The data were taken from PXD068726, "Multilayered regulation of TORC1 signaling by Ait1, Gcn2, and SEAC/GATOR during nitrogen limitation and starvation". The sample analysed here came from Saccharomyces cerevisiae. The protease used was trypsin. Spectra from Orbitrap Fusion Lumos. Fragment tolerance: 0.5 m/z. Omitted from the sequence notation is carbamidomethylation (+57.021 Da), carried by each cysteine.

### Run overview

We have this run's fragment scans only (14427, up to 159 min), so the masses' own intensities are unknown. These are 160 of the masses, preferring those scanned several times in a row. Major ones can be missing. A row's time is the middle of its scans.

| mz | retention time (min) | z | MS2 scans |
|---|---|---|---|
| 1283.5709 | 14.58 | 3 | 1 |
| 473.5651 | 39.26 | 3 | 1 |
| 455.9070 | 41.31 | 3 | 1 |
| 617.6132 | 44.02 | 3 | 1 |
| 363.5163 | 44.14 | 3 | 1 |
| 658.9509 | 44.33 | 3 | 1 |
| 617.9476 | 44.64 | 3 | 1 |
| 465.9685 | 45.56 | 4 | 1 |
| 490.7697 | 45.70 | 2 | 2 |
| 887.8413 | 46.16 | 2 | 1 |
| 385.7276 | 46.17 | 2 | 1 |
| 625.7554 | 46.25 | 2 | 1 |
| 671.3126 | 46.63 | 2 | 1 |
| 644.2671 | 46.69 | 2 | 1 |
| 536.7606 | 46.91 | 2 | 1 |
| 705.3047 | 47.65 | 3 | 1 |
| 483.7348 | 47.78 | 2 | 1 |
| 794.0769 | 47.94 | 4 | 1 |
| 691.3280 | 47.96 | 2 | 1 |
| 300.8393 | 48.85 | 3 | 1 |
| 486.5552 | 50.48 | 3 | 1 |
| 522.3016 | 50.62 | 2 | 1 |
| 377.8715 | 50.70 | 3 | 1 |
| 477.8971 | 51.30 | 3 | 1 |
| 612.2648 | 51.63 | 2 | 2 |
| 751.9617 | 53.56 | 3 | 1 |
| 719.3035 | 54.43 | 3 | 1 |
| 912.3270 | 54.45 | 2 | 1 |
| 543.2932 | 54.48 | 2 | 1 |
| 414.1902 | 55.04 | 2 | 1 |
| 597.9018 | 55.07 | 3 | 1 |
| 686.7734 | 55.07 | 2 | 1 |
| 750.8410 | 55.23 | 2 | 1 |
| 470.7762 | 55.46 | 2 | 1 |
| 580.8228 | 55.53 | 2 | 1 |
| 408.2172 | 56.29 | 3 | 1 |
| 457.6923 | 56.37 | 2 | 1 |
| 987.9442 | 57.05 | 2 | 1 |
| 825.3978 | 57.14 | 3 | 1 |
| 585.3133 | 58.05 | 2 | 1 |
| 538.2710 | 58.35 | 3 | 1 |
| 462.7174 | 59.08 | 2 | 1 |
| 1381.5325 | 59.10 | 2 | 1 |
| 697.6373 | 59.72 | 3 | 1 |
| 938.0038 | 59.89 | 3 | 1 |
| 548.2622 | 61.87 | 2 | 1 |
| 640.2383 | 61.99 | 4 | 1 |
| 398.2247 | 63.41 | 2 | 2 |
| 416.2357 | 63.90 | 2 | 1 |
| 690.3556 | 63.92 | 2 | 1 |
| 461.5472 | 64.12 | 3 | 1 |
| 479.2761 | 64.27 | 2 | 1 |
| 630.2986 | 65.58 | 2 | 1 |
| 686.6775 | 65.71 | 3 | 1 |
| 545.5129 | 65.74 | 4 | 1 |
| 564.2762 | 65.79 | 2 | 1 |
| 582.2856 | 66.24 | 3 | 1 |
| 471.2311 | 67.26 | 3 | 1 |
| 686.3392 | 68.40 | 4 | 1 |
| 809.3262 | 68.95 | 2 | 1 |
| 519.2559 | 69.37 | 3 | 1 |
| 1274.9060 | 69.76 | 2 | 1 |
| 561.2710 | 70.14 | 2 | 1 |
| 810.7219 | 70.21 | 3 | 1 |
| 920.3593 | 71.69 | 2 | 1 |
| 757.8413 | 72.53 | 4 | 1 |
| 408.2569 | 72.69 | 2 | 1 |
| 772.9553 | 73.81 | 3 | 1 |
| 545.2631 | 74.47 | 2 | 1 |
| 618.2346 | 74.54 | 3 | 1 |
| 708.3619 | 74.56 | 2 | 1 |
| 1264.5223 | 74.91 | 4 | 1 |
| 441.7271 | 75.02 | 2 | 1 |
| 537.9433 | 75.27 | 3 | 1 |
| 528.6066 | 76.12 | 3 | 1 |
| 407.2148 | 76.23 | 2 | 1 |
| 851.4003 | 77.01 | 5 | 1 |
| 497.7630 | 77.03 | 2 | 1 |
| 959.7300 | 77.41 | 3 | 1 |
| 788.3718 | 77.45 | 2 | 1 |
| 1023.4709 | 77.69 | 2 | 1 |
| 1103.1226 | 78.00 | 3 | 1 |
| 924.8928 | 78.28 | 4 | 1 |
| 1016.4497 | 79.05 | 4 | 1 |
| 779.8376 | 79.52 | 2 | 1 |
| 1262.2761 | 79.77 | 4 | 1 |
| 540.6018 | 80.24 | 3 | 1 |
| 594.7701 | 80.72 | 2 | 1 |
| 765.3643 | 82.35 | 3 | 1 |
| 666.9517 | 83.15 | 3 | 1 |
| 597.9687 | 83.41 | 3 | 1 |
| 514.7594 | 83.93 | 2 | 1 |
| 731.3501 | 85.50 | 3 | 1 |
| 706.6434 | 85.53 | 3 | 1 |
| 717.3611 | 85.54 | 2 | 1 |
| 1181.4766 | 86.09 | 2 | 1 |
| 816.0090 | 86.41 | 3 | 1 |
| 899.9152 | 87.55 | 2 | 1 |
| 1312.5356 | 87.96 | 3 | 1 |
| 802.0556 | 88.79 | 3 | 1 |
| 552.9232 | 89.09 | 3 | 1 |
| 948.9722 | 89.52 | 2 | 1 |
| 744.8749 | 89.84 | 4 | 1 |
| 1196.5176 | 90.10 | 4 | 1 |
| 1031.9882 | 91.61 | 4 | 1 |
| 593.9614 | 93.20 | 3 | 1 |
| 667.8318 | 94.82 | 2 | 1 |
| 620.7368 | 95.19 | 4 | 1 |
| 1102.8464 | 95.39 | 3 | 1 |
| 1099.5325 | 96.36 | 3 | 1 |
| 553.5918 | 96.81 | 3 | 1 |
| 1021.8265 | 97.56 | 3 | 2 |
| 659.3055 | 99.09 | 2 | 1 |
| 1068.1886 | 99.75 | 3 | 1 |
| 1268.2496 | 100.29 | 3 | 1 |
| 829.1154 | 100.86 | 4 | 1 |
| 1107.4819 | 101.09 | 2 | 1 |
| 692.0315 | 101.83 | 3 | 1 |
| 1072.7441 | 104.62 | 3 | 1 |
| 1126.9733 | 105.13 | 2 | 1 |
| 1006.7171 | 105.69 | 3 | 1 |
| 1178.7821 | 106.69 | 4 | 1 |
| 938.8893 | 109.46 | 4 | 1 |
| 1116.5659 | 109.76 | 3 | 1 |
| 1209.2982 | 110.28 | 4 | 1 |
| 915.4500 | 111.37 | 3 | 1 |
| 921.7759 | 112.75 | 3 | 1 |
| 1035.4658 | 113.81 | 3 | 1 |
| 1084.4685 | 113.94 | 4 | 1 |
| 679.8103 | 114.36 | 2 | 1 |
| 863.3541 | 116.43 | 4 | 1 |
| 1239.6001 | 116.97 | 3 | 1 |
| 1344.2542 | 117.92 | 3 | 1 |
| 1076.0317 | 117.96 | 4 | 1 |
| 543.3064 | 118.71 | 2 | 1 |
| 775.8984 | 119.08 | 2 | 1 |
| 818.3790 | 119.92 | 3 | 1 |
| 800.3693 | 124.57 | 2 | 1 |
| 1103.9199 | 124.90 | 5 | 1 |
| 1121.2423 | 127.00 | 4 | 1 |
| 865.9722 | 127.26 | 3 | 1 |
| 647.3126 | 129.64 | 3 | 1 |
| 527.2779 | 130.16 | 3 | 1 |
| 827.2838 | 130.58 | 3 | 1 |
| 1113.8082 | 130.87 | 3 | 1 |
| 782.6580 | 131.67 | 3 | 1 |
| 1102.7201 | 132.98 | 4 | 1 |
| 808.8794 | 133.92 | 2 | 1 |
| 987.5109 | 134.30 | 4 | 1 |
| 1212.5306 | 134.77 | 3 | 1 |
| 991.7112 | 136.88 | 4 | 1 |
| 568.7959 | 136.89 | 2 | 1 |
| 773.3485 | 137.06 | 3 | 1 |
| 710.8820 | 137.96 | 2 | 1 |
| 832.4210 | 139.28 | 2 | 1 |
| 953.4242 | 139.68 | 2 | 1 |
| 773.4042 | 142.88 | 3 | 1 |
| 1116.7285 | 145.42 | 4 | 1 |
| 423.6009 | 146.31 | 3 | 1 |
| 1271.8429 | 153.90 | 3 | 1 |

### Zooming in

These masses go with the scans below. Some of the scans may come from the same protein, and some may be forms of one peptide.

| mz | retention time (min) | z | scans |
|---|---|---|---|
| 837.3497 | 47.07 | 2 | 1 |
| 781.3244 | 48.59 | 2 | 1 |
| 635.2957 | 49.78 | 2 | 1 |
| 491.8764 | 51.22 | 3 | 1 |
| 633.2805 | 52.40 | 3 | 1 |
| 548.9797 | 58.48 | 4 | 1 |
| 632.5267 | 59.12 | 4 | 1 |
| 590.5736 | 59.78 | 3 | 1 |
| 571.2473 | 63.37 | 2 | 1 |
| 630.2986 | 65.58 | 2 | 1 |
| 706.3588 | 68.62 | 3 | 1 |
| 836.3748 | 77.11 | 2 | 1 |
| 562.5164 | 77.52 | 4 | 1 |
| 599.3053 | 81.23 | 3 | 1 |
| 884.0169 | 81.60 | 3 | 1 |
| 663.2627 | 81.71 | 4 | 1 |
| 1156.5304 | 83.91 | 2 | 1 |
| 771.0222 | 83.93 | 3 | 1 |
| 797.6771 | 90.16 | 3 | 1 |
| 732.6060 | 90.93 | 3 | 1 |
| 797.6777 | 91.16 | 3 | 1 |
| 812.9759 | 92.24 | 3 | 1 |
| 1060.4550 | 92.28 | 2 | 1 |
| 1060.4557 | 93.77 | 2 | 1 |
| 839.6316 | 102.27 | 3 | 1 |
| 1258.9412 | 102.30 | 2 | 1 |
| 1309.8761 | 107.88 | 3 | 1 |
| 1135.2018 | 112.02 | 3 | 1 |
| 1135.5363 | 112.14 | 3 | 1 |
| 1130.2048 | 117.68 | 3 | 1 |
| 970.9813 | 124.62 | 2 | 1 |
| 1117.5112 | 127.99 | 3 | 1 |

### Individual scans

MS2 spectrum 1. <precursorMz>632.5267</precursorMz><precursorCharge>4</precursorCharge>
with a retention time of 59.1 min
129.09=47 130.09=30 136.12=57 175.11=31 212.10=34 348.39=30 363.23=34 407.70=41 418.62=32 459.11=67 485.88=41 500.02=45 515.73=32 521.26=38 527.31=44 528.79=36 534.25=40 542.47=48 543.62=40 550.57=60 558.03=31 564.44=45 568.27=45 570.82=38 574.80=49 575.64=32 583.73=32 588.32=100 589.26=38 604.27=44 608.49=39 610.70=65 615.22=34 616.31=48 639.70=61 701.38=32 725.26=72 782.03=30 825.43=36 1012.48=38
Fragment annotation: 175.11 is y1; 459.11 is y4; 588.32 is y5; 1012.48 is y9; 610.70 is y11(2+); 407.70 is y11(3+); 825.43 is y15(2+); 212.10 is b2-H3PO4; 725.26 is y6 or y13(2+); 608.49 is parent-H3PO4(4+); 589.26 is y5+i
Hits:
#1 KT(+79.97)S(+79.97)VSTNAENDHASSLHEGNLR (doubtful)
#2 KTS(+79.97)VS(+79.97)TNAENDHASSLHEGNLR (doubtful)
#3 KT(+79.97)SVS(+79.97)TNAENDHASSLHEGNLR (doubtful)
#4 KTSVS(+79.97)T(+79.97)NAENDHASSLHEGNLR (doubtful)
The fragments leave the site open.
Source protein: Increased rDNA silencing protein 4 (IRS4, P36115), if the peptide is right

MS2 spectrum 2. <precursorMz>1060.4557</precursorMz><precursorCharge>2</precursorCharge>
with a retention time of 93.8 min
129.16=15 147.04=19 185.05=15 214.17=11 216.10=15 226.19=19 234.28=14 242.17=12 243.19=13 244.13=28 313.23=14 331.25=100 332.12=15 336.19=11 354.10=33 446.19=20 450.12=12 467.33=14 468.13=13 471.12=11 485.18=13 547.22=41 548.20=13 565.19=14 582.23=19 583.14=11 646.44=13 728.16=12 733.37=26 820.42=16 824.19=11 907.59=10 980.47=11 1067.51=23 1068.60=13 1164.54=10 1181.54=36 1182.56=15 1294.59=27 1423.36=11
Fragment annotation: 234.28 is y2; 331.25 is y3; 446.19 is y4; 547.22 is y5; 646.44 is y6; 733.37 is y7; 820.42 is y8; 980.47 is y9; 1067.51 is y10; 1181.54 is y11; 1294.59 is y12; 129.16 is y1-H2O; 216.10 is y2-H2O; 313.23 is y3-H2O; 1164.54 is y11-NH3; 582.23 is y11-H2O(2+); 244.13 is b3-H3PO4; 485.18 is b5-H3PO4; 565.19 is b5-H2O; 147.04 is y1 or a2; 548.20 is y5+i; 1068.60 is y10+i; 1182.56 is y11+i
Hits:
#1 SSS(+79.97)QLDQLNSCSSVTDPSK (tentative)
#2 SS(+79.97)SQLDQLNSCSSVTDPSK (doubtful)
#3 S(+79.97)SSQLDQLNSCSSVTDPSK (doubtful)
The fragments leave the site open.
Source protein: Serine/threonine-protein kinase SCH9 (SCH9, P11792)

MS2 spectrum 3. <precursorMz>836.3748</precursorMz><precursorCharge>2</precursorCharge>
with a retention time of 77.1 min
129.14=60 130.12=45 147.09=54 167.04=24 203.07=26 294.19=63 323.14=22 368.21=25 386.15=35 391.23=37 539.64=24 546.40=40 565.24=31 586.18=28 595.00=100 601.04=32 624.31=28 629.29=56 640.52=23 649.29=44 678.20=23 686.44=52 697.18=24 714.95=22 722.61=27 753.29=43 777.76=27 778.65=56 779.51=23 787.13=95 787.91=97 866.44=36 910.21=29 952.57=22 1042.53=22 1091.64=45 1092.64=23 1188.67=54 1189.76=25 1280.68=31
Fragment annotation: 147.09 is y1; 294.19 is y2; 624.31 is y5; 753.29 is y6; 866.44 is y7; 1091.64 is y9; 546.40 is y9(2+); 1188.67 is y10; 595.00 is y10(2+); 203.07 is b2; 678.20 is b6; 129.14 is y1-H2O; 391.23 is y3-NH3; 629.29 is y11-H3PO4(2+); 686.44 is y12-H3PO4(2+); 386.15 is b4-H3PO4; 1280.68 is b12-H3PO4; 787.13 is parent-H3PO4(2+); 1092.64 is y9+i; 1189.76 is y10+i
Hits:
#1 SDNS(+79.97)PPKLESENFK (confident)
Source protein: Protein STE12 (STE12, P13574)

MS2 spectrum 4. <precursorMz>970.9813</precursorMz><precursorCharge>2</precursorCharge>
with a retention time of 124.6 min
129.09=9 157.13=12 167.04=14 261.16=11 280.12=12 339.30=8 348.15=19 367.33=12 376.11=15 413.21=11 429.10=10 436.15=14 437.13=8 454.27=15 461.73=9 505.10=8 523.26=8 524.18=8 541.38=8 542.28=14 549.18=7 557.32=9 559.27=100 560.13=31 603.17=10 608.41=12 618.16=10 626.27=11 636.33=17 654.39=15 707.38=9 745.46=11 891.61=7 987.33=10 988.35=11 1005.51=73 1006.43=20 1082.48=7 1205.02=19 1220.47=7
Fragment annotation: 261.16 is y2; 348.15 is y3; 559.27 is y5; 745.46 is y7; 1005.51 is y9; 129.09 is y1-H2O; 541.38 is y5-H2O; 542.28 is y5-NH3; 891.61 is y8-NH3; 167.04 is b2-H2O; 157.13 is a2; 454.27 is a5; 560.13 is y5+i; 1006.43 is y9+i
Hits:
#1 AIPSLS(+79.97)SSIPYSVPNSNK (doubtful)
#2 AIPSLSS(+79.97)SIPYSVPNSNK (doubtful)
#3 AIPS(+79.97)LSSSIPYSVPNSNK (doubtful)
#4 AIPSLSSS(+79.97)IPYSVPNSNK (doubtful)
The fragments leave the site open.
Source protein: Nitrogen permease reactivator protein (NPR1, P22211)

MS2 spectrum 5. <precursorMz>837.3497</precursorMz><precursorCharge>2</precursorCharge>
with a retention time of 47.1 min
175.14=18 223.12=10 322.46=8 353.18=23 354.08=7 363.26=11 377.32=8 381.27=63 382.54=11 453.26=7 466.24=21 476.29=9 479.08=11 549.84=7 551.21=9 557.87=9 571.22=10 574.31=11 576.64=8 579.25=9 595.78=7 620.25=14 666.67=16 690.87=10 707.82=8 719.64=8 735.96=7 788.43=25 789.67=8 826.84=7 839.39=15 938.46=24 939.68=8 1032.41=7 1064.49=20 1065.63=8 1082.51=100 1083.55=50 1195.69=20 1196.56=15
Fragment annotation: 377.32 is y3; 839.39 is y8; 1082.51 is y11; 1195.69 is y12; 479.08 is b4; 620.25 is y6-H2O; 1064.49 is y11-H2O; 381.27 is b4-H3PO4; 574.31 is b5-H2O; 175.14 is b2 or y1; 551.21 is y5 or b6-H3PO4; 938.46 is y9 or b10-H3PO4; 788.43 is parent-H3PO4(2+); 1065.63 is y11-H2O+i; 1083.55 is y11+i; 1196.56 is y12+i
Hits:
#1 SSS(+79.97)HIGSVSNSSSSDR (doubtful)
#2 S(+79.97)SSHIGSVSNSSSSDR (doubtful)
#3 SS(+79.97)SHIGSVSNSSSSDR (doubtful)
The fragments leave the site open.
Source protein: Nitrogen permease reactivator protein (NPR1, P22211)

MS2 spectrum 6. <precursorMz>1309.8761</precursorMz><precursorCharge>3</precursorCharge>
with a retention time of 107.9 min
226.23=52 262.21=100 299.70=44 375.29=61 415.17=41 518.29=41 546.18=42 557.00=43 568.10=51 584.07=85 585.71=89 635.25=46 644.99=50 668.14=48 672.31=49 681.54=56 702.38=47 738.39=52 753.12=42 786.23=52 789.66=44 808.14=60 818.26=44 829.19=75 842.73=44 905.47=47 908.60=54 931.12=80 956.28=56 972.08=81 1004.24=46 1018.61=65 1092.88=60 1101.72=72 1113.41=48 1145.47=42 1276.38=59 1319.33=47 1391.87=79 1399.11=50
Fragment annotation: 262.21 is y2; 375.29 is y3; 818.26 is b7
Hits:
#1 ENEDDNTGDADDEVEDDTNQVESANTSIDGEEVIDK selected as M+1 (tentative)
Source protein: SIT4-associating protein SAP185 (SAP185, P40856), if the peptide is right

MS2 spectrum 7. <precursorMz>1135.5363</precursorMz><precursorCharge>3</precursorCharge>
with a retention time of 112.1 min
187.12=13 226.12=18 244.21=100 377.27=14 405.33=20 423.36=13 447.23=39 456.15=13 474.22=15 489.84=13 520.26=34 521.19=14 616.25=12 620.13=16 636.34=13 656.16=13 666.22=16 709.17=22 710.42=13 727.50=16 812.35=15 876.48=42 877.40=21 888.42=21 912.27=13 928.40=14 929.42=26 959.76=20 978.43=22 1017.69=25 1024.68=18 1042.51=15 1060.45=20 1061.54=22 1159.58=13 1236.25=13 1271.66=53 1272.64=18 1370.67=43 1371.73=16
Fragment annotation: 244.21 is y2; 876.48 is y8; 1017.69 is y19(2+); 656.16 is b6; 929.42 is b9; 1042.51 is b10; 1271.66 is b12; 636.34 is b12(2+); 1370.67 is b13; 888.42 is b17(2+); 226.12 is y2-H2O; 877.40 is y8+i; 1272.64 is b12+i; 1371.73 is b13+i
Hits:
#1 HSDNTTATTINDVPPPIDVGEATT(+79.97)PTM(+15.99)TSVPK selected as M+1 (leaning)
#2 HSDNTTATTINDVPPPIDVGEAT(+79.97)TPTM(+15.99)TSVPK selected as M+1 (doubtful)
The fragments leave the site open.
Source protein: PAN2-PAN3 deadenylation complex subunit PAN3 (PAN3, P36102)

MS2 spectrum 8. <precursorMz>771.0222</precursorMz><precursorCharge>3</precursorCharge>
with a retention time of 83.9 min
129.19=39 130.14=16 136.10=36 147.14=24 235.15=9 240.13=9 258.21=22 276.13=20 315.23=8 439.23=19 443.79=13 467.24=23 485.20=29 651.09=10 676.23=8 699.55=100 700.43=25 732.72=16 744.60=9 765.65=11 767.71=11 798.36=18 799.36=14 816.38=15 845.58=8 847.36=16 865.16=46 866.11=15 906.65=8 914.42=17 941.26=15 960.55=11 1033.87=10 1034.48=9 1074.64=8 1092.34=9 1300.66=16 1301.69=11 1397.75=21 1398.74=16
Fragment annotation: 147.14 is y1; 276.13 is y2; 439.23 is y3; 847.36 is y7; 960.55 is y8; 1300.66 is y11; 651.09 is y11(2+); 1397.75 is y12; 699.55 is y12(2+); 865.16 is y15(2+); 1092.34 is y19(2+); 315.23 is b3; 914.42 is b8; 676.23 is b12(2+); 732.72 is b13(2+); 129.19 is y1-H2O; 258.21 is y2-H2O; 906.65 is y16-H3PO4(2+); 485.20 is b5-H3PO4; 1033.87 is b19-H3PO4(2+); 816.38 is b8-H3PO4 or y14(2+); 1074.64 is y9 or b19-NH3(2+); 136.10 is immonium Y; 1301.69 is y11+i; 1398.74 is y12+i
Hits:
#1 KGEST(+79.97)PPHPPENLSSSFYEK (leaning)
#2 KGES(+79.97)TPPHPPENLSSSFYEK (doubtful)
The fragments leave the site open.
Source protein: Aspartokinase (HOM3, P10869)

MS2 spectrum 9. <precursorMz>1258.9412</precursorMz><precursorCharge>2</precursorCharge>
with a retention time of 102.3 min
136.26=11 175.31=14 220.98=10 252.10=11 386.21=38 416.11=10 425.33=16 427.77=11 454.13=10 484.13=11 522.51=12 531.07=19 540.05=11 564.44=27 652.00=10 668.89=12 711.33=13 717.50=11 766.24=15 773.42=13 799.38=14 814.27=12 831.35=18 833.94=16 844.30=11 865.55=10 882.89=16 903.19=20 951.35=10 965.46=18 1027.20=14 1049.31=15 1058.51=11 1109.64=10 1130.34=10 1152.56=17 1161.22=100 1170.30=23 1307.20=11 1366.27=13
Fragment annotation: 175.31 is y1; 386.21 is y3; 766.24 is y6; 220.98 is b2; 540.05 is b5; 951.35 is b8; 831.35 is y7-H3PO4; 1109.64 is y9-H3PO4; 717.50 is y11-H2O(2+); 799.38 is y13-H3PO4(2+); 882.89 is y14-H3PO4(2+); 136.26 is immonium Y
Hits:
#1 GYGDFDS(+79.97)EDEDYDYGRS(+79.97)PNR (fairly confident)
Source protein: Protein YSC84 (YSC84, P32793)

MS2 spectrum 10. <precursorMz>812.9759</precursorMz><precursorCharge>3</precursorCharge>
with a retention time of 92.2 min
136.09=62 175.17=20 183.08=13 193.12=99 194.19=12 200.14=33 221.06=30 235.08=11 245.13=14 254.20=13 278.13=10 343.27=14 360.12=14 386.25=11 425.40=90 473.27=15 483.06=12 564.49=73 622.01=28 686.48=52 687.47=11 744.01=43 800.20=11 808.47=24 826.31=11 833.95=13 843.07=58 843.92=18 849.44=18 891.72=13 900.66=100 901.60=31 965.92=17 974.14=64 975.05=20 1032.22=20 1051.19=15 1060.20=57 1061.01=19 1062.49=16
Against scan 9, this peptide measures about 79.96 Da lighter. Shared peaks include scan 9's b2, y1 and y3.
Fragment annotation: 175.17 is y1; 386.25 is y3; 473.27 is y4; 849.44 is y7; 425.40 is y7(2+); 564.49 is y9(2+); 622.01 is y10(2+); 744.01 is y12(2+); 808.47 is y13(2+); 891.72 is y14(2+); 221.06 is b2; 278.13 is b3; 843.07 is y14-H3PO4(2+); 900.66 is y15-H3PO4(2+); 1060.20 is y18-H3PO4(2+); 193.12 is a2; 686.48 is y6 or y11(2+); 974.14 is y16-H3PO4(2+) or b16-H2O(2+); 136.09 is immonium Y
Hits:
#1 GYGDFDS(+79.97)EDEDYDYGRSPNR (confident)
Source protein: Protein YSC84 (YSC84, P32793)

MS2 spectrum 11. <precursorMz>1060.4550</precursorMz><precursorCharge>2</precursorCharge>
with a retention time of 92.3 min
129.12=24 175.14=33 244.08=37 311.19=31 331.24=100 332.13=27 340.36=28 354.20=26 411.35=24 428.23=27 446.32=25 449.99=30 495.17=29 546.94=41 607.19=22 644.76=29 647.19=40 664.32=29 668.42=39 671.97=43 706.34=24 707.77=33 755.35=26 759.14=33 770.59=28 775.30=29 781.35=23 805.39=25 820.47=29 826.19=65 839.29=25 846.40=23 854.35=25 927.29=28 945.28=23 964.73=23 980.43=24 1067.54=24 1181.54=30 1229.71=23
Fragment annotation: 331.24 is y3; 446.32 is y4; 820.47 is y8; 980.43 is y9; 1067.54 is y10; 1181.54 is y11; 175.14 is b2; 129.12 is y1-H2O; 428.23 is y4-H2O; 244.08 is b3-H3PO4; 826.19 is b7 or y15(2+)
Hits:
#1 SSS(+79.97)QLDQLNSCSSVTDPSK (leaning)
#2 S(+79.97)SSQLDQLNSCSSVTDPSK (doubtful)
#3 SS(+79.97)SQLDQLNSCSSVTDPSK (doubtful)
The fragments leave the site open.
Source protein: Serine/threonine-protein kinase SCH9 (SCH9, P11792)

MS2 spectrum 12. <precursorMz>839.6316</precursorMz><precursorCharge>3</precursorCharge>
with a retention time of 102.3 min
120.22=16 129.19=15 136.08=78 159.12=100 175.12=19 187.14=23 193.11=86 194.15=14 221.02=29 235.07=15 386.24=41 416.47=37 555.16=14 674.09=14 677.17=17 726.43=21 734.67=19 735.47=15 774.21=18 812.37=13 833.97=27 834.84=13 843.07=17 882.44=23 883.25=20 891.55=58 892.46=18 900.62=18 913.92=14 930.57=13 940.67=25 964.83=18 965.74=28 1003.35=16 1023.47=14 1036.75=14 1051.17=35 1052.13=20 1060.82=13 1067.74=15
Relative to scan 10, the neutral mass is about 79.97 Da heavier. Recurring here: scan 10's y1, y3 and y14(2+).
Fragment annotation: 175.12 is y1; 386.24 is y3; 726.43 is y11(2+); 891.55 is y14(2+); 416.47 is y7-H3PO4(2+); 843.07 is y14-H3PO4(2+); 900.62 is y15-H3PO4(2+); 833.97 is parent-H2O(3+); 120.22 is immonium F; 136.08 is immonium Y
Hits:
#1 GY(+79.97)GDFDSEDEDYDYGRS(+79.97)PNR (tentative)
#2 GYGDFDS(+79.97)EDEDYDYGRS(+79.97)PNR (doubtful)
The fragments leave the site open.
Source protein: Protein YSC84 (YSC84, P32793)

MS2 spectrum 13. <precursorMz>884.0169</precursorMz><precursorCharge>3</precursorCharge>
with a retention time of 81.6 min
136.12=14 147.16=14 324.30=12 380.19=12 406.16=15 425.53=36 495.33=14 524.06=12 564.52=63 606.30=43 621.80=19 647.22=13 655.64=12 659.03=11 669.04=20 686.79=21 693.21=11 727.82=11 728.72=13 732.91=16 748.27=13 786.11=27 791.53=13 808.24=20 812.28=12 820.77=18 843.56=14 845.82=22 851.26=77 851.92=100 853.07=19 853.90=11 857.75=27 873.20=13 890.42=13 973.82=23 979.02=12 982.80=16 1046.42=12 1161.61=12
Compared with scan 10, the neutral mass is about 213.12 Da heavier. Shared peaks include that scan's y7(2+), y9(2+), y10(2+) and y13(2+).
Fragment annotation: 425.53 is y7(2+); 564.52 is y9(2+); 621.80 is y10(2+); 686.79 is y11(2+); 808.24 is y13(2+); 606.30 is b6; 982.80 is b16(2+); 406.16 is a4; 973.82 is b16-H2O(2+) or y16-H3PO4(2+); 851.26 is parent-H3PO4(3+); 136.12 is immonium Y
Hits:
#1 GRGYGDFDS(+79.97)EDEDYDYGRSPNR (leaning)
#2 GRGY(+79.97)GDFDSEDEDYDYGRSPNR (doubtful)
The fragments leave the site open.
Source protein: Protein YSC84 (YSC84, P32793)

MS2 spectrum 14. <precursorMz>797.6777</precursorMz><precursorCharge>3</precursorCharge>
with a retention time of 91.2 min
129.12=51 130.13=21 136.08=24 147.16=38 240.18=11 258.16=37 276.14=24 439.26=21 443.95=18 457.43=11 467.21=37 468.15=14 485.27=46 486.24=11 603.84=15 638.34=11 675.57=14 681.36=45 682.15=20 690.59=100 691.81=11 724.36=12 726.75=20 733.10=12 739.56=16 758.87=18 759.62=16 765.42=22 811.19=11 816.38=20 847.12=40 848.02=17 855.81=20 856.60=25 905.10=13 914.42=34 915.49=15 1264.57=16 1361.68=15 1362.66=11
Fragment annotation: 147.16 is y1; 276.14 is y2; 439.26 is y3; 739.56 is y12(2+); 856.60 is y14(2+); 905.10 is y15(2+); 603.84 is y15(3+); 914.42 is b8; 733.10 is b13(2+); 129.12 is y1-H2O; 258.16 is y2-H2O; 758.87 is y13-H3PO4(2+); 485.27 is b5-H3PO4; 816.38 is b8-H3PO4; 457.43 is b9-H3PO4(2+); 811.19 is b15-H3PO4(2+); 690.59 is y12-H3PO4(2+) or y11(2+); 765.42 is parent-H3PO4(3+); 136.08 is immonium Y; 486.24 is b5-H3PO4+i; 915.49 is b8+i
Hits:
#1 KGEST(+79.97)PPHPPENLSS(+79.97)SFYEK (doubtful)
#2 KGEST(+79.97)PPHPPENLSSS(+79.97)FYEK (doubtful)
#3 KGES(+79.97)TPPHPPENLSS(+79.97)SFYEK (doubtful)
#4 KGES(+79.97)TPPHPPENLSSS(+79.97)FYEK (doubtful)
The fragments leave the site open.
Source protein: Aspartokinase (HOM3, P10869)

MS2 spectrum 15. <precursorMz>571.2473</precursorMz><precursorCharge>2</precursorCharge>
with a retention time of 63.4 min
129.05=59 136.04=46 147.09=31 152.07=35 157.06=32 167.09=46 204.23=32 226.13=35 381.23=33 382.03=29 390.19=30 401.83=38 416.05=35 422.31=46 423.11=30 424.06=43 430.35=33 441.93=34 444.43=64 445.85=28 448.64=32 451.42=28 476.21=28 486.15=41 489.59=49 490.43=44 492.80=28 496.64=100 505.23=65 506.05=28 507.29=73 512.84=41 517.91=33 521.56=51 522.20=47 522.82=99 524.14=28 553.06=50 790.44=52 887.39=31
Fragment annotation: 147.09 is y1; 204.23 is y2; 390.19 is y4; 505.23 is y5; 790.44 is y8; 887.39 is y9; 444.43 is y9(2+); 129.05 is y1-H2O; 157.06 is b2-H3PO4; 522.20 is parent-H3PO4(2+); 506.05 is y5+i
Hits:
#1 SS(+79.97)PDAVDSVGK (leaning)
#2 S(+79.97)SPDAVDSVGK (doubtful)
The fragments leave the site open.
Source protein: Sterol O-acyltransferase 2 (ARE2, P53629)

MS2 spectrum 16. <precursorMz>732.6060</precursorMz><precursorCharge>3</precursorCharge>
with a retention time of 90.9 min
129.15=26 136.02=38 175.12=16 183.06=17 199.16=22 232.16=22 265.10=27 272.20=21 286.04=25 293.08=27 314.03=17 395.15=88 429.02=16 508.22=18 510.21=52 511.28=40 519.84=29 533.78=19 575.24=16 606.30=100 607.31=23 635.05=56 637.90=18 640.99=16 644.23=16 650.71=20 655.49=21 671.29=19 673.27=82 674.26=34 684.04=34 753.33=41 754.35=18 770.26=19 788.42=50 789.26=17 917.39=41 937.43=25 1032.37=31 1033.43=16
Fragment annotation: 175.12 is y1; 232.16 is y2; 395.15 is y3; 510.21 is y4; 673.27 is y5; 788.42 is y6; 917.39 is y7; 1032.37 is y8; 606.30 is b6; 753.33 is b7; 770.26 is y6-H2O; 937.43 is b9-H3PO4; 533.78 is b10-H3PO4(2+); 136.02 is immonium Y; 607.31 is b6+i; 674.26 is y5+i; 754.35 is b7+i; 789.26 is y6+i; 1033.43 is y8+i
Hits:
#1 GRGYGDFDS(+79.97)EDEDYDYGR (confident)
Source protein: Protein YSC84 (YSC84, P32793)

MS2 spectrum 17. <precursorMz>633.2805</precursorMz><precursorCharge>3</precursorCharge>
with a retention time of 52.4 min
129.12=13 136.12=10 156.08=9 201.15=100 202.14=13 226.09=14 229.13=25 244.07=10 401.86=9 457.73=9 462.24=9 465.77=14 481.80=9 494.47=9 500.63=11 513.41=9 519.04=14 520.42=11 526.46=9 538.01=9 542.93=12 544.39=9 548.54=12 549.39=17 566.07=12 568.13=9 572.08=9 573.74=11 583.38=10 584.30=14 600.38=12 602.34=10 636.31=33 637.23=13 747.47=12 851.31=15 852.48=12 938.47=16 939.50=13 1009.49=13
Fragment annotation: no ion series assigned
Hits: no peptide assigned

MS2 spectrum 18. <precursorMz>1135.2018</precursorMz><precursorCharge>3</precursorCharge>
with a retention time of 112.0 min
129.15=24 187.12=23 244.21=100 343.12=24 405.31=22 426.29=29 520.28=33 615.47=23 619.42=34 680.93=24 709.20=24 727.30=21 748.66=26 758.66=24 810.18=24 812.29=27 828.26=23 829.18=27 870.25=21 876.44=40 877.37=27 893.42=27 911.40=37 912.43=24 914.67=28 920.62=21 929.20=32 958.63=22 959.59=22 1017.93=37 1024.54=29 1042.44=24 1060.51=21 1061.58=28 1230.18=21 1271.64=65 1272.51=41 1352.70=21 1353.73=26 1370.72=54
Fragment annotation: 244.21 is y2; 343.12 is y3; 876.44 is y8; 615.47 is y11(2+); 920.62 is y17(2+); 1017.93 is y19(2+); 727.30 is b7; 828.26 is b8; 929.20 is b9; 1042.44 is b10; 1271.64 is b12; 1370.72 is b13; 129.15 is y1-H2O; 959.59 is y9-H3PO4; 1060.51 is y10-H3PO4; 1024.54 is b10-H2O; 1352.70 is b13-H2O; 1353.73 is b13-NH3; 709.20 is b7-H2O or y14-H3PO4(2+); 911.40 is b9-H2O or y17-H2O(2+); 877.37 is y8+i; 1272.51 is b12+i
Hits:
#1 HSDNTTATTINDVPPPIDVGEATT(+79.97)PTM(+15.99)TSVPK (leaning)
#2 HSDNTTATTINDVPPPIDVGEAT(+79.97)TPTM(+15.99)TSVPK (doubtful)
The fragments leave the site open.
Source protein: PAN2-PAN3 deadenylation complex subunit PAN3 (PAN3, P36102)

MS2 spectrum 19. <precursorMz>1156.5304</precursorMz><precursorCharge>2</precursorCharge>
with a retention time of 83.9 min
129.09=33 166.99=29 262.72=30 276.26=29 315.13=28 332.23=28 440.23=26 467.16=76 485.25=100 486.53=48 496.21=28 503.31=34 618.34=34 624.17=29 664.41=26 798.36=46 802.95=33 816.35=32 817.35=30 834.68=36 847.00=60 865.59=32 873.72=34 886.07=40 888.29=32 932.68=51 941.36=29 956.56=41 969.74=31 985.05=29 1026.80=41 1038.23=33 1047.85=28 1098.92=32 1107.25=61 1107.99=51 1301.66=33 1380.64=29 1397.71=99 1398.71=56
Fragment annotation: 276.26 is y2; 1380.64 is y11; 315.13 is b3; 503.31 is b5; 129.09 is y1-H2O; 485.25 is b5-H2O; 816.35 is b8-H2O; 888.29 is b17-H3PO4(2+); 969.74 is b18-H3PO4(2+); 1107.25 is parent-H3PO4(2+)
Hits:
#1 KGESTPPHPPENLSSS(+79.97)FYEK selected as M+1 (doubtful)
#2 KGESTPPHPPENLSS(+79.97)SFYEK selected as M+1 (doubtful)
#3 KGESTPPHPPENLS(+79.97)SSFYEK selected as M+1 (doubtful)
The fragments leave the site open.
Source protein: Aspartokinase (HOM3, P10869), if the peptide is right

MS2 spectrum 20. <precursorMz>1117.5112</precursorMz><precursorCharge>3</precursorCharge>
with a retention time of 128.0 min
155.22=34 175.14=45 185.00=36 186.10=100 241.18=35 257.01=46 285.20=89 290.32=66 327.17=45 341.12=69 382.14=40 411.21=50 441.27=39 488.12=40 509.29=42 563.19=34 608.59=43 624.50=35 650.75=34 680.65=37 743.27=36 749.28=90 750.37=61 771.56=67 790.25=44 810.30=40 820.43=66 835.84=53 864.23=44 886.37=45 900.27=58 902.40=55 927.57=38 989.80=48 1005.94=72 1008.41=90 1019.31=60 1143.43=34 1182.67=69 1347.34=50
Fragment annotation: 175.14 is y1; 290.32 is y2; 749.28 is y7; 820.43 is y8; 1008.41 is y10; 1182.67 is y12; 186.10 is b2; 285.20 is b3; 382.14 is b4
Hits:
#1 ANVPVPGSVTTVTQIY(+79.97)SEEDSSSTAGSSLDDR selected as M+1 (doubtful)
#2 ANVPVPGSVTTVTQIYS(+79.97)EEDSSSTAGSSLDDR selected as M+1 (doubtful)
#3 ANVPVPGS(+79.97)VTTVTQIYSEEDSSSTAGSSLDDR selected as M+1 (doubtful)
#4 ANVPVPGSVT(+79.97)TVTQIYSEEDSSSTAGSSLDDR selected as M+1 (doubtful)
The fragments leave the site open.
Source protein: Nitrogen permease reactivator protein (NPR1, P22211), if the peptide is right

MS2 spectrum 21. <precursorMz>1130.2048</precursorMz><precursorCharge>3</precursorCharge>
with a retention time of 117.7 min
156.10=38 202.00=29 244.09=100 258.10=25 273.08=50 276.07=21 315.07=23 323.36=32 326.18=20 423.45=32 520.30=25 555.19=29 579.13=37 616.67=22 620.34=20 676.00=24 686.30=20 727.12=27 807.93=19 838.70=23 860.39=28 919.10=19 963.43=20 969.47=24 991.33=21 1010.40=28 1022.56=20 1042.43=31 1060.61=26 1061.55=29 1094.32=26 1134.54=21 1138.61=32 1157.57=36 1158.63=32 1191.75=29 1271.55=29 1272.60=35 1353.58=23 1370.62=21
Fragment annotation: 244.09 is y2; 860.39 is y8; 555.19 is b5; 727.12 is b7; 1042.43 is b10; 579.13 is b11(2+); 1271.55 is b12; 1370.62 is b13; 686.30 is b13(2+); 326.18 is y3-NH3; 1353.58 is b13-NH3
Hits:
#1 HSDNTTATTINDVPPPIDVGEATT(+79.97)PTMTSVPK selected as M+1 (tentative)
#2 HSDNTTATTINDVPPPIDVGEAT(+79.97)TPTMTSVPK selected as M+1 (doubtful)
#3 HSDNTTATTINDVPPPIDVGEATTPTMTS(+79.97)VPK selected as M+1 (doubtful)
The fragments leave the site open.
Source protein: PAN2-PAN3 deadenylation complex subunit PAN3 (PAN3, P36102), if the peptide is right

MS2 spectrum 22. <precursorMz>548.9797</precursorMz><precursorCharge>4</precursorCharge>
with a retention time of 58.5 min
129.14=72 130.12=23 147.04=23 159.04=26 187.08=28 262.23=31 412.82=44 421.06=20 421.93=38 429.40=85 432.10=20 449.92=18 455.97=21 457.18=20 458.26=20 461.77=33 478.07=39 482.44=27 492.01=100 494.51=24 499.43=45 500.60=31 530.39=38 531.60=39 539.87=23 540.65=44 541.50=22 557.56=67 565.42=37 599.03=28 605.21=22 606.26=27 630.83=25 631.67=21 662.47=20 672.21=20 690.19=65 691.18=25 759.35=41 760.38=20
Fragment annotation: 147.04 is y1; 262.23 is y2; 478.07 is y4; 429.40 is y7(2+); 530.39 is y13(3+); 605.21 is b5; 482.44 is b8(2+); 539.87 is b9(2+); 129.14 is y1-H2O; 759.35 is y7-H3PO4
Hits:
#1 KVEFTKDDDEEPS(+79.97)DSEDK (leaning)
#2 KVEFTKDDDEEPSDS(+79.97)EDK (doubtful)
The fragments leave the site open.
Source protein: Cerevisin (PRB1, P09232)

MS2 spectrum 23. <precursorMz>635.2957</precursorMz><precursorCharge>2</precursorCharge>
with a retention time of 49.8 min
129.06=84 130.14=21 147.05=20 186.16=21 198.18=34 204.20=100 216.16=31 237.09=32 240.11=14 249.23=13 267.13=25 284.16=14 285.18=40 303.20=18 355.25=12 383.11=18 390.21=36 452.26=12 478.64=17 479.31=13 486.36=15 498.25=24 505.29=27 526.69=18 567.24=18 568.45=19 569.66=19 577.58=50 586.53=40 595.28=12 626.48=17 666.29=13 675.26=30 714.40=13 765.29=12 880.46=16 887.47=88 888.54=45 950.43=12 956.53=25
Fragment annotation: 147.05 is y1; 204.20 is y2; 303.20 is y3; 390.21 is y4; 505.29 is y5; 675.26 is y7; 887.47 is y9; 216.16 is b2; 383.11 is b3; 595.28 is b5; 666.29 is b6; 765.29 is b7; 880.46 is b8; 129.06 is y1-H2O; 186.16 is y2-H2O; 956.53 is y10-H3PO4; 198.18 is b2-H2O; 950.43 is b9-NH3; 355.25 is a3; 452.26 is a4; 567.24 is a5; 285.18 is b3-H3PO4 or y3-H2O; 586.53 is parent-H3PO4(2+); 626.48 is parent-H2O(2+); 888.54 is y9+i
Hits:
#1 KSS(+79.97)PDAVDSVGK (confident)
Source protein: Sterol O-acyltransferase 2 (ARE2, P53629)

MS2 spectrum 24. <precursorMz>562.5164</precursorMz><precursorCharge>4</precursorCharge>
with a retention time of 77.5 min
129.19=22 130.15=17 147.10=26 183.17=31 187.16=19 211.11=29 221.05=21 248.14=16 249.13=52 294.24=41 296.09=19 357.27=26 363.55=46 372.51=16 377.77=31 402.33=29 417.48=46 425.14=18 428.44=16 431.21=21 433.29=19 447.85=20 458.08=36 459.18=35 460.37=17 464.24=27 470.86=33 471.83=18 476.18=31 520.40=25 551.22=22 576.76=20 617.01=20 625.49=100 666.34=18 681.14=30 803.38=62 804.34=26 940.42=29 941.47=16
Fragment annotation: 147.10 is y1; 294.24 is y2; 551.22 is y5; 666.34 is y6; 803.38 is y7; 402.33 is y7(2+); 940.42 is y8; 470.86 is y8(2+); 520.40 is y9(2+); 576.76 is y10(2+); 625.49 is y11(2+); 417.48 is y11(3+); 476.18 is b4; 129.19 is y1-H2O; 248.14 is b2-H2O; 249.13 is b2-NH3; 804.34 is y7+i; 941.47 is y8+i
Hits:
#1 QHPLPS(+79.97)EEPLVHHDAGEFK (confident)
Source protein: Pre-mRNA-splicing factor ATP-dependent RNA helicase PRP43 (PRP43, P53131)

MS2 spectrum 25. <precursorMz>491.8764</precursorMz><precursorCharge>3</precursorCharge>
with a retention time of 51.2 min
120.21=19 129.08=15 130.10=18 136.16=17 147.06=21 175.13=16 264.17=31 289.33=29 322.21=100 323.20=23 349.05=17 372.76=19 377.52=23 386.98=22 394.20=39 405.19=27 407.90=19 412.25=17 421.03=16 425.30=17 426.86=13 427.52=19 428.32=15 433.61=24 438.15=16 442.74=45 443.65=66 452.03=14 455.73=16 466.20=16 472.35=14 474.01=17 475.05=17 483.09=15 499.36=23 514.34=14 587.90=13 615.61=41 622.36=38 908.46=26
Fragment annotation: no ion series assigned
Hits: unknown

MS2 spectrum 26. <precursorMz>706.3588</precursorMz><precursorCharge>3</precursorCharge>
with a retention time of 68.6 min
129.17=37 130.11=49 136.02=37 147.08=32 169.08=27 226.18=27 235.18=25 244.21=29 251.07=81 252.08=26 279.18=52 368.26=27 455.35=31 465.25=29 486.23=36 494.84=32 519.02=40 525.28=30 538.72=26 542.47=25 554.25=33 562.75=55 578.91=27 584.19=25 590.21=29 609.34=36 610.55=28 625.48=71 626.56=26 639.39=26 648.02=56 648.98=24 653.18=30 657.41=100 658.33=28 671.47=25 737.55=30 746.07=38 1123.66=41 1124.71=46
Fragment annotation: no ion series assigned
Hits: no reliable match

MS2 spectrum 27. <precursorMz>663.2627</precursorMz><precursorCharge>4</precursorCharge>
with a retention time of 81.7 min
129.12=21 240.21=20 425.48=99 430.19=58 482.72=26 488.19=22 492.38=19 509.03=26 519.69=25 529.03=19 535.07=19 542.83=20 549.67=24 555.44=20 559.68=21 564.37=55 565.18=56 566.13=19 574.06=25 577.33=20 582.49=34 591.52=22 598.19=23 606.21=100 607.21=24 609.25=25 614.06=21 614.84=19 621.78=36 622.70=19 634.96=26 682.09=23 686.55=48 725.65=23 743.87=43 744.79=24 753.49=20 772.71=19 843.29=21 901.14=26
Against scan 10, the neutral mass is about 213.12 Da heavier. Shared peaks include that scan's y7(2+), y9(2+), y10(2+) and y12(2+).
Fragment annotation: 425.48 is y7(2+); 482.72 is y8(2+); 564.37 is y9(2+); 621.78 is y10(2+); 743.87 is y12(2+); 606.21 is b6; 591.52 is b11-H3PO4(2+); 686.55 is y11(2+) or y6; 753.49 is b7 or b13-H2O(2+); 607.21 is b6+i
Hits:
#1 GRGYGDFDS(+79.97)EDEDYDYGRSPNR (fairly confident)
Source protein: Protein YSC84 (YSC84, P32793)

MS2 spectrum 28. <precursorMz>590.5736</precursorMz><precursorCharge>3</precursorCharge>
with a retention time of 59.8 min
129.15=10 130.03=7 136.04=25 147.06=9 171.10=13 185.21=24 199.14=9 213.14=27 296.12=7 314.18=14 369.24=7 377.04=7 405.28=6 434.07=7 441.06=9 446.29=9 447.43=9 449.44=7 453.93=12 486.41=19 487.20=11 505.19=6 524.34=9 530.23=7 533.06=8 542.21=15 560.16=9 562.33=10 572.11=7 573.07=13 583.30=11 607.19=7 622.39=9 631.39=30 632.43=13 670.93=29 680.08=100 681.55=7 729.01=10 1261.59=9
Fragment annotation: 147.06 is y1; 377.04 is y3; 449.44 is y7(2+); 729.01 is y12(2+); 486.41 is y12(3+); 199.14 is b2; 314.18 is b3; 129.15 is y1-H2O; 446.29 is y4-H3PO4; 583.30 is y5-H3PO4; 1261.59 is y11-H3PO4; 631.39 is y11-H3PO4(2+); 296.12 is b3-H2O; 171.10 is a2; 453.93 is y11(3+) or y12-H3PO4(3+); 680.08 is y11(2+) or y12-H3PO4(2+); 136.04 is immonium Y
Hits:
#1 TPDPPSYDESHS(+79.97)TEK (leaning)
#2 TPDPPSYDESHST(+79.97)EK (doubtful)
#3 TPDPPSY(+79.97)DESHSTEK (doubtful)
#4 TPDPPSYDES(+79.97)HSTEK (doubtful)
The fragments leave the site open.
Source protein: Nitrogen permease reactivator protein (NPR1, P22211)

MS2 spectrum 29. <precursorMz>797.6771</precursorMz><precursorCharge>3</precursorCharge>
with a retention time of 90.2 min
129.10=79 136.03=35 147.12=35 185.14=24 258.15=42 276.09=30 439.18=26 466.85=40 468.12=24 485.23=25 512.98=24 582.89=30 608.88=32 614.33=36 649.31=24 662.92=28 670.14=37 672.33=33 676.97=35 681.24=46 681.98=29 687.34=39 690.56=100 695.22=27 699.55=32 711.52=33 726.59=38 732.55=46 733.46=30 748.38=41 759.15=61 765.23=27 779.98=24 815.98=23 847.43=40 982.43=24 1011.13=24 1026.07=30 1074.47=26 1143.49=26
Fragment annotation: 147.12 is y1; 276.09 is y2; 439.18 is y3; 847.43 is y7; 1074.47 is y9; 699.55 is y12(2+); 129.10 is y1-H2O; 765.23 is parent-H3PO4(3+); 136.03 is immonium Y
Hits:
#1 KGES(+79.97)T(+79.97)PPHPPENLSSSFYEK (tentative)
#2 KGEST(+79.97)PPHPPENLSS(+79.97)SFYEK (doubtful)
#3 KGEST(+79.97)PPHPPENLSSS(+79.97)FYEK (doubtful)
#4 KGES(+79.97)TPPHPPENLSS(+79.97)SFYEK (doubtful)
The fragments leave the site open.
Source protein: Aspartokinase (HOM3, P10869), if the peptide is right

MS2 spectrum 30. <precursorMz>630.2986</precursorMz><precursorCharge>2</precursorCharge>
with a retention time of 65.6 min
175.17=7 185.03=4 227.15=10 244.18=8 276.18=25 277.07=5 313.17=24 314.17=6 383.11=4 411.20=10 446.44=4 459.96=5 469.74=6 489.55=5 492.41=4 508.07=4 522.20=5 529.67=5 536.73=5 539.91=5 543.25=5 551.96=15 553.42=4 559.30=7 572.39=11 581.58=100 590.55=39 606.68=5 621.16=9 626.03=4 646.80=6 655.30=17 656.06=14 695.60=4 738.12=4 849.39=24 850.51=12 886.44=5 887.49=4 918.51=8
Fragment annotation: 175.17 is y1; 276.18 is y2; 849.39 is y7; 244.18 is b2; 411.20 is b3; 655.30 is b5; 918.51 is y8-H3PO4; 459.96 is y8-H3PO4(2+); 227.15 is b2-NH3; 313.17 is b3-H3PO4; 886.44 is b8-H3PO4; 383.11 is a3; 581.58 is parent-H3PO4(2+); 621.16 is parent-H2O(2+); 850.51 is y7+i
Hits:
#1 SRS(+79.97)PFTVETR (confident)
Source protein: Pre-mRNA-splicing factor CWC22 (CWC22, P53333)

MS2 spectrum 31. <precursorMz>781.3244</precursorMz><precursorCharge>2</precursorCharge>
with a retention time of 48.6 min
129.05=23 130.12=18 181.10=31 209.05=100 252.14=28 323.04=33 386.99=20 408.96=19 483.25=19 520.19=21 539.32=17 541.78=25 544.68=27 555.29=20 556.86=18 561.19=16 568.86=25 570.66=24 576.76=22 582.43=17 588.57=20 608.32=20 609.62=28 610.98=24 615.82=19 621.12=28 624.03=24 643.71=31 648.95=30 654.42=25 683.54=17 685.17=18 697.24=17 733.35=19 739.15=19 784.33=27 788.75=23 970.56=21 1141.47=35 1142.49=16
Fragment annotation: 784.33 is y6; 209.05 is b2; 323.04 is b3; 129.05 is y1-H2O; 1141.47 is y10-H3PO4; 181.10 is a2
Hits:
#1 AHNPENDLES(+79.97)NNK (leaning)
Source protein: Sodium/potassium exporting P-type ATPase 1 (ENA1, P13587) (or a close relative), if the peptide is right

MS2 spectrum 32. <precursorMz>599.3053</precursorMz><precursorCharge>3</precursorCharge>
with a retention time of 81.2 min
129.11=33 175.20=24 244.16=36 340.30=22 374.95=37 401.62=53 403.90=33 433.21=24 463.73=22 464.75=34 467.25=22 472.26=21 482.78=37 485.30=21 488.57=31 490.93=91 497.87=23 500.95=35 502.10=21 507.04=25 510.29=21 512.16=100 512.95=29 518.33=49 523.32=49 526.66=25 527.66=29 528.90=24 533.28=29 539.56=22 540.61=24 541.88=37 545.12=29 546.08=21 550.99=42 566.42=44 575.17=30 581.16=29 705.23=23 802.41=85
Fragment annotation: no ion series assigned
Hits: none found

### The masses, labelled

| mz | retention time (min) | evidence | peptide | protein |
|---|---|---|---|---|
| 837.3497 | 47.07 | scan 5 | SSS(+79.97)HIGSVSNSSSSDR (site uncertain) | NPR1 |
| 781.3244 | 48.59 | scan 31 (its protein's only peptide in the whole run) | AHNPENDLES(+79.97)NNK (uncertain) | ENA1 (or a close relative), if the peptide is right (rests on one peptide) |
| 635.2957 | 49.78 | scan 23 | KSS(+79.97)PDAVDSVGK | ARE2 |
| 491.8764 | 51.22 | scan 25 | unlabelled | - |
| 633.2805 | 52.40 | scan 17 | unlabelled | - |
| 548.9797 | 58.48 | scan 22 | KVEFTKDDDEEPS(+79.97)DSEDK (site uncertain) | PRB1 |
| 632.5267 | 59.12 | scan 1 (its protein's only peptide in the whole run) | KT(+79.97)S(+79.97)VSTNAENDHASSLHEGNLR (only a guess) | IRS4, if the peptide is right (rests on one peptide) |
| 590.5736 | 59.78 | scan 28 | TPDPPSYDESHS(+79.97)TEK (site uncertain) | NPR1 |
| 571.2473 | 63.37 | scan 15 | SS(+79.97)PDAVDSVGK (site uncertain) | ARE2 |
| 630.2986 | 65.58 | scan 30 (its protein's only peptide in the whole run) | SRS(+79.97)PFTVETR | CWC22 (rests on one peptide) |
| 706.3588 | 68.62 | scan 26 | unlabelled | - |
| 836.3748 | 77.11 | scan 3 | SDNS(+79.97)PPKLESENFK | STE12 |
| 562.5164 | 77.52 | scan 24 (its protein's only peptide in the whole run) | QHPLPS(+79.97)EEPLVHHDAGEFK | PRP43 (rests on one peptide) |
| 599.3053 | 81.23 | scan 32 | unlabelled | - |
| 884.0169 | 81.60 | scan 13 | GRGYGDFDS(+79.97)EDEDYDYGRSPNR (site uncertain) | YSC84 |
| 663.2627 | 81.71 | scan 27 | GRGYGDFDS(+79.97)EDEDYDYGRSPNR | YSC84 |
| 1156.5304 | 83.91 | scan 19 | KGESTPPHPPENLSSS(+79.97)FYEK selected as M+1 (only a guess) | HOM3, if the peptide is right |
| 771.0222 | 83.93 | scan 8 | KGEST(+79.97)PPHPPENLSSSFYEK (site uncertain) | HOM3 |
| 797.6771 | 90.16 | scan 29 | KGES(+79.97)T(+79.97)PPHPPENLSSSFYEK (only a guess) | HOM3, if the peptide is right |
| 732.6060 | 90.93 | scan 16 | GRGYGDFDS(+79.97)EDEDYDYGR | YSC84 |
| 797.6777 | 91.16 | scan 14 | KGEST(+79.97)PPHPPENLSS(+79.97)SFYEK (site uncertain) | HOM3 |
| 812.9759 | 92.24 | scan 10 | GYGDFDS(+79.97)EDEDYDYGRSPNR | YSC84 |
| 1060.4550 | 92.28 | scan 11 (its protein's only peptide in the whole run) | SSS(+79.97)QLDQLNSCSSVTDPSK (site uncertain) | SCH9 (rests on one peptide) |
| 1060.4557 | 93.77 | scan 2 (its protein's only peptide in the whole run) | SSS(+79.97)QLDQLNSCSSVTDPSK (site uncertain) | SCH9 (rests on one peptide) |
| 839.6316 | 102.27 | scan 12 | GY(+79.97)GDFDSEDEDYDYGRS(+79.97)PNR (site uncertain) | YSC84 |
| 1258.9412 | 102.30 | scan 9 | GYGDFDS(+79.97)EDEDYDYGRS(+79.97)PNR | YSC84 |
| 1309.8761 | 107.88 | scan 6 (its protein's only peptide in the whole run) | ENEDDNTGDADDEVEDDTNQVESANTSIDGEEVIDK selected as M+1 (uncertain) | SAP185, if the peptide is right (rests on one peptide) |
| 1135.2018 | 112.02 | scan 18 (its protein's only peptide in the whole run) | HSDNTTATTINDVPPPIDVGEATT(+79.97)PTM(+15.99)TSVPK (site uncertain) | PAN3 (rests on one peptide) |
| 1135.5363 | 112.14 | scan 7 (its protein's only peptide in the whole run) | HSDNTTATTINDVPPPIDVGEATT(+79.97)PTM(+15.99)TSVPK selected as M+1 (site uncertain) | PAN3 (rests on one peptide) |
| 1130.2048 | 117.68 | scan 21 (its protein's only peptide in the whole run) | HSDNTTATTINDVPPPIDVGEATT(+79.97)PTMTSVPK selected as M+1 (uncertain) | PAN3, if the peptide is right (rests on one peptide) |
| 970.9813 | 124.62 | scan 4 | AIPSLS(+79.97)SSIPYSVPNSNK (site uncertain) | NPR1 |
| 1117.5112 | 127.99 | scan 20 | ANVPVPGSVTTVTQIY(+79.97)SEEDSSSTAGSSLDDR selected as M+1 (only a guess) | NPR1, if the peptide is right |

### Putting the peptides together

- Scans 4, 5 and 28: 3 peptides of Nitrogen permease reactivator protein (NPR1, P22211). These scans cover residues 45-60, 162-179 and 670-684 of its 790 residues. Scan 20 may belong here too.
- Scans 9, 10, 12, 13, 16 and 27: 3 peptides of Protein YSC84 (YSC84, P32793). These scans cover residues 293-314 of its 468 residues.
- Scans 15 and 23: 2 peptides of Sterol O-acyltransferase 2 (ARE2, P53629). These scans cover residues 174-185 of its 642 residues.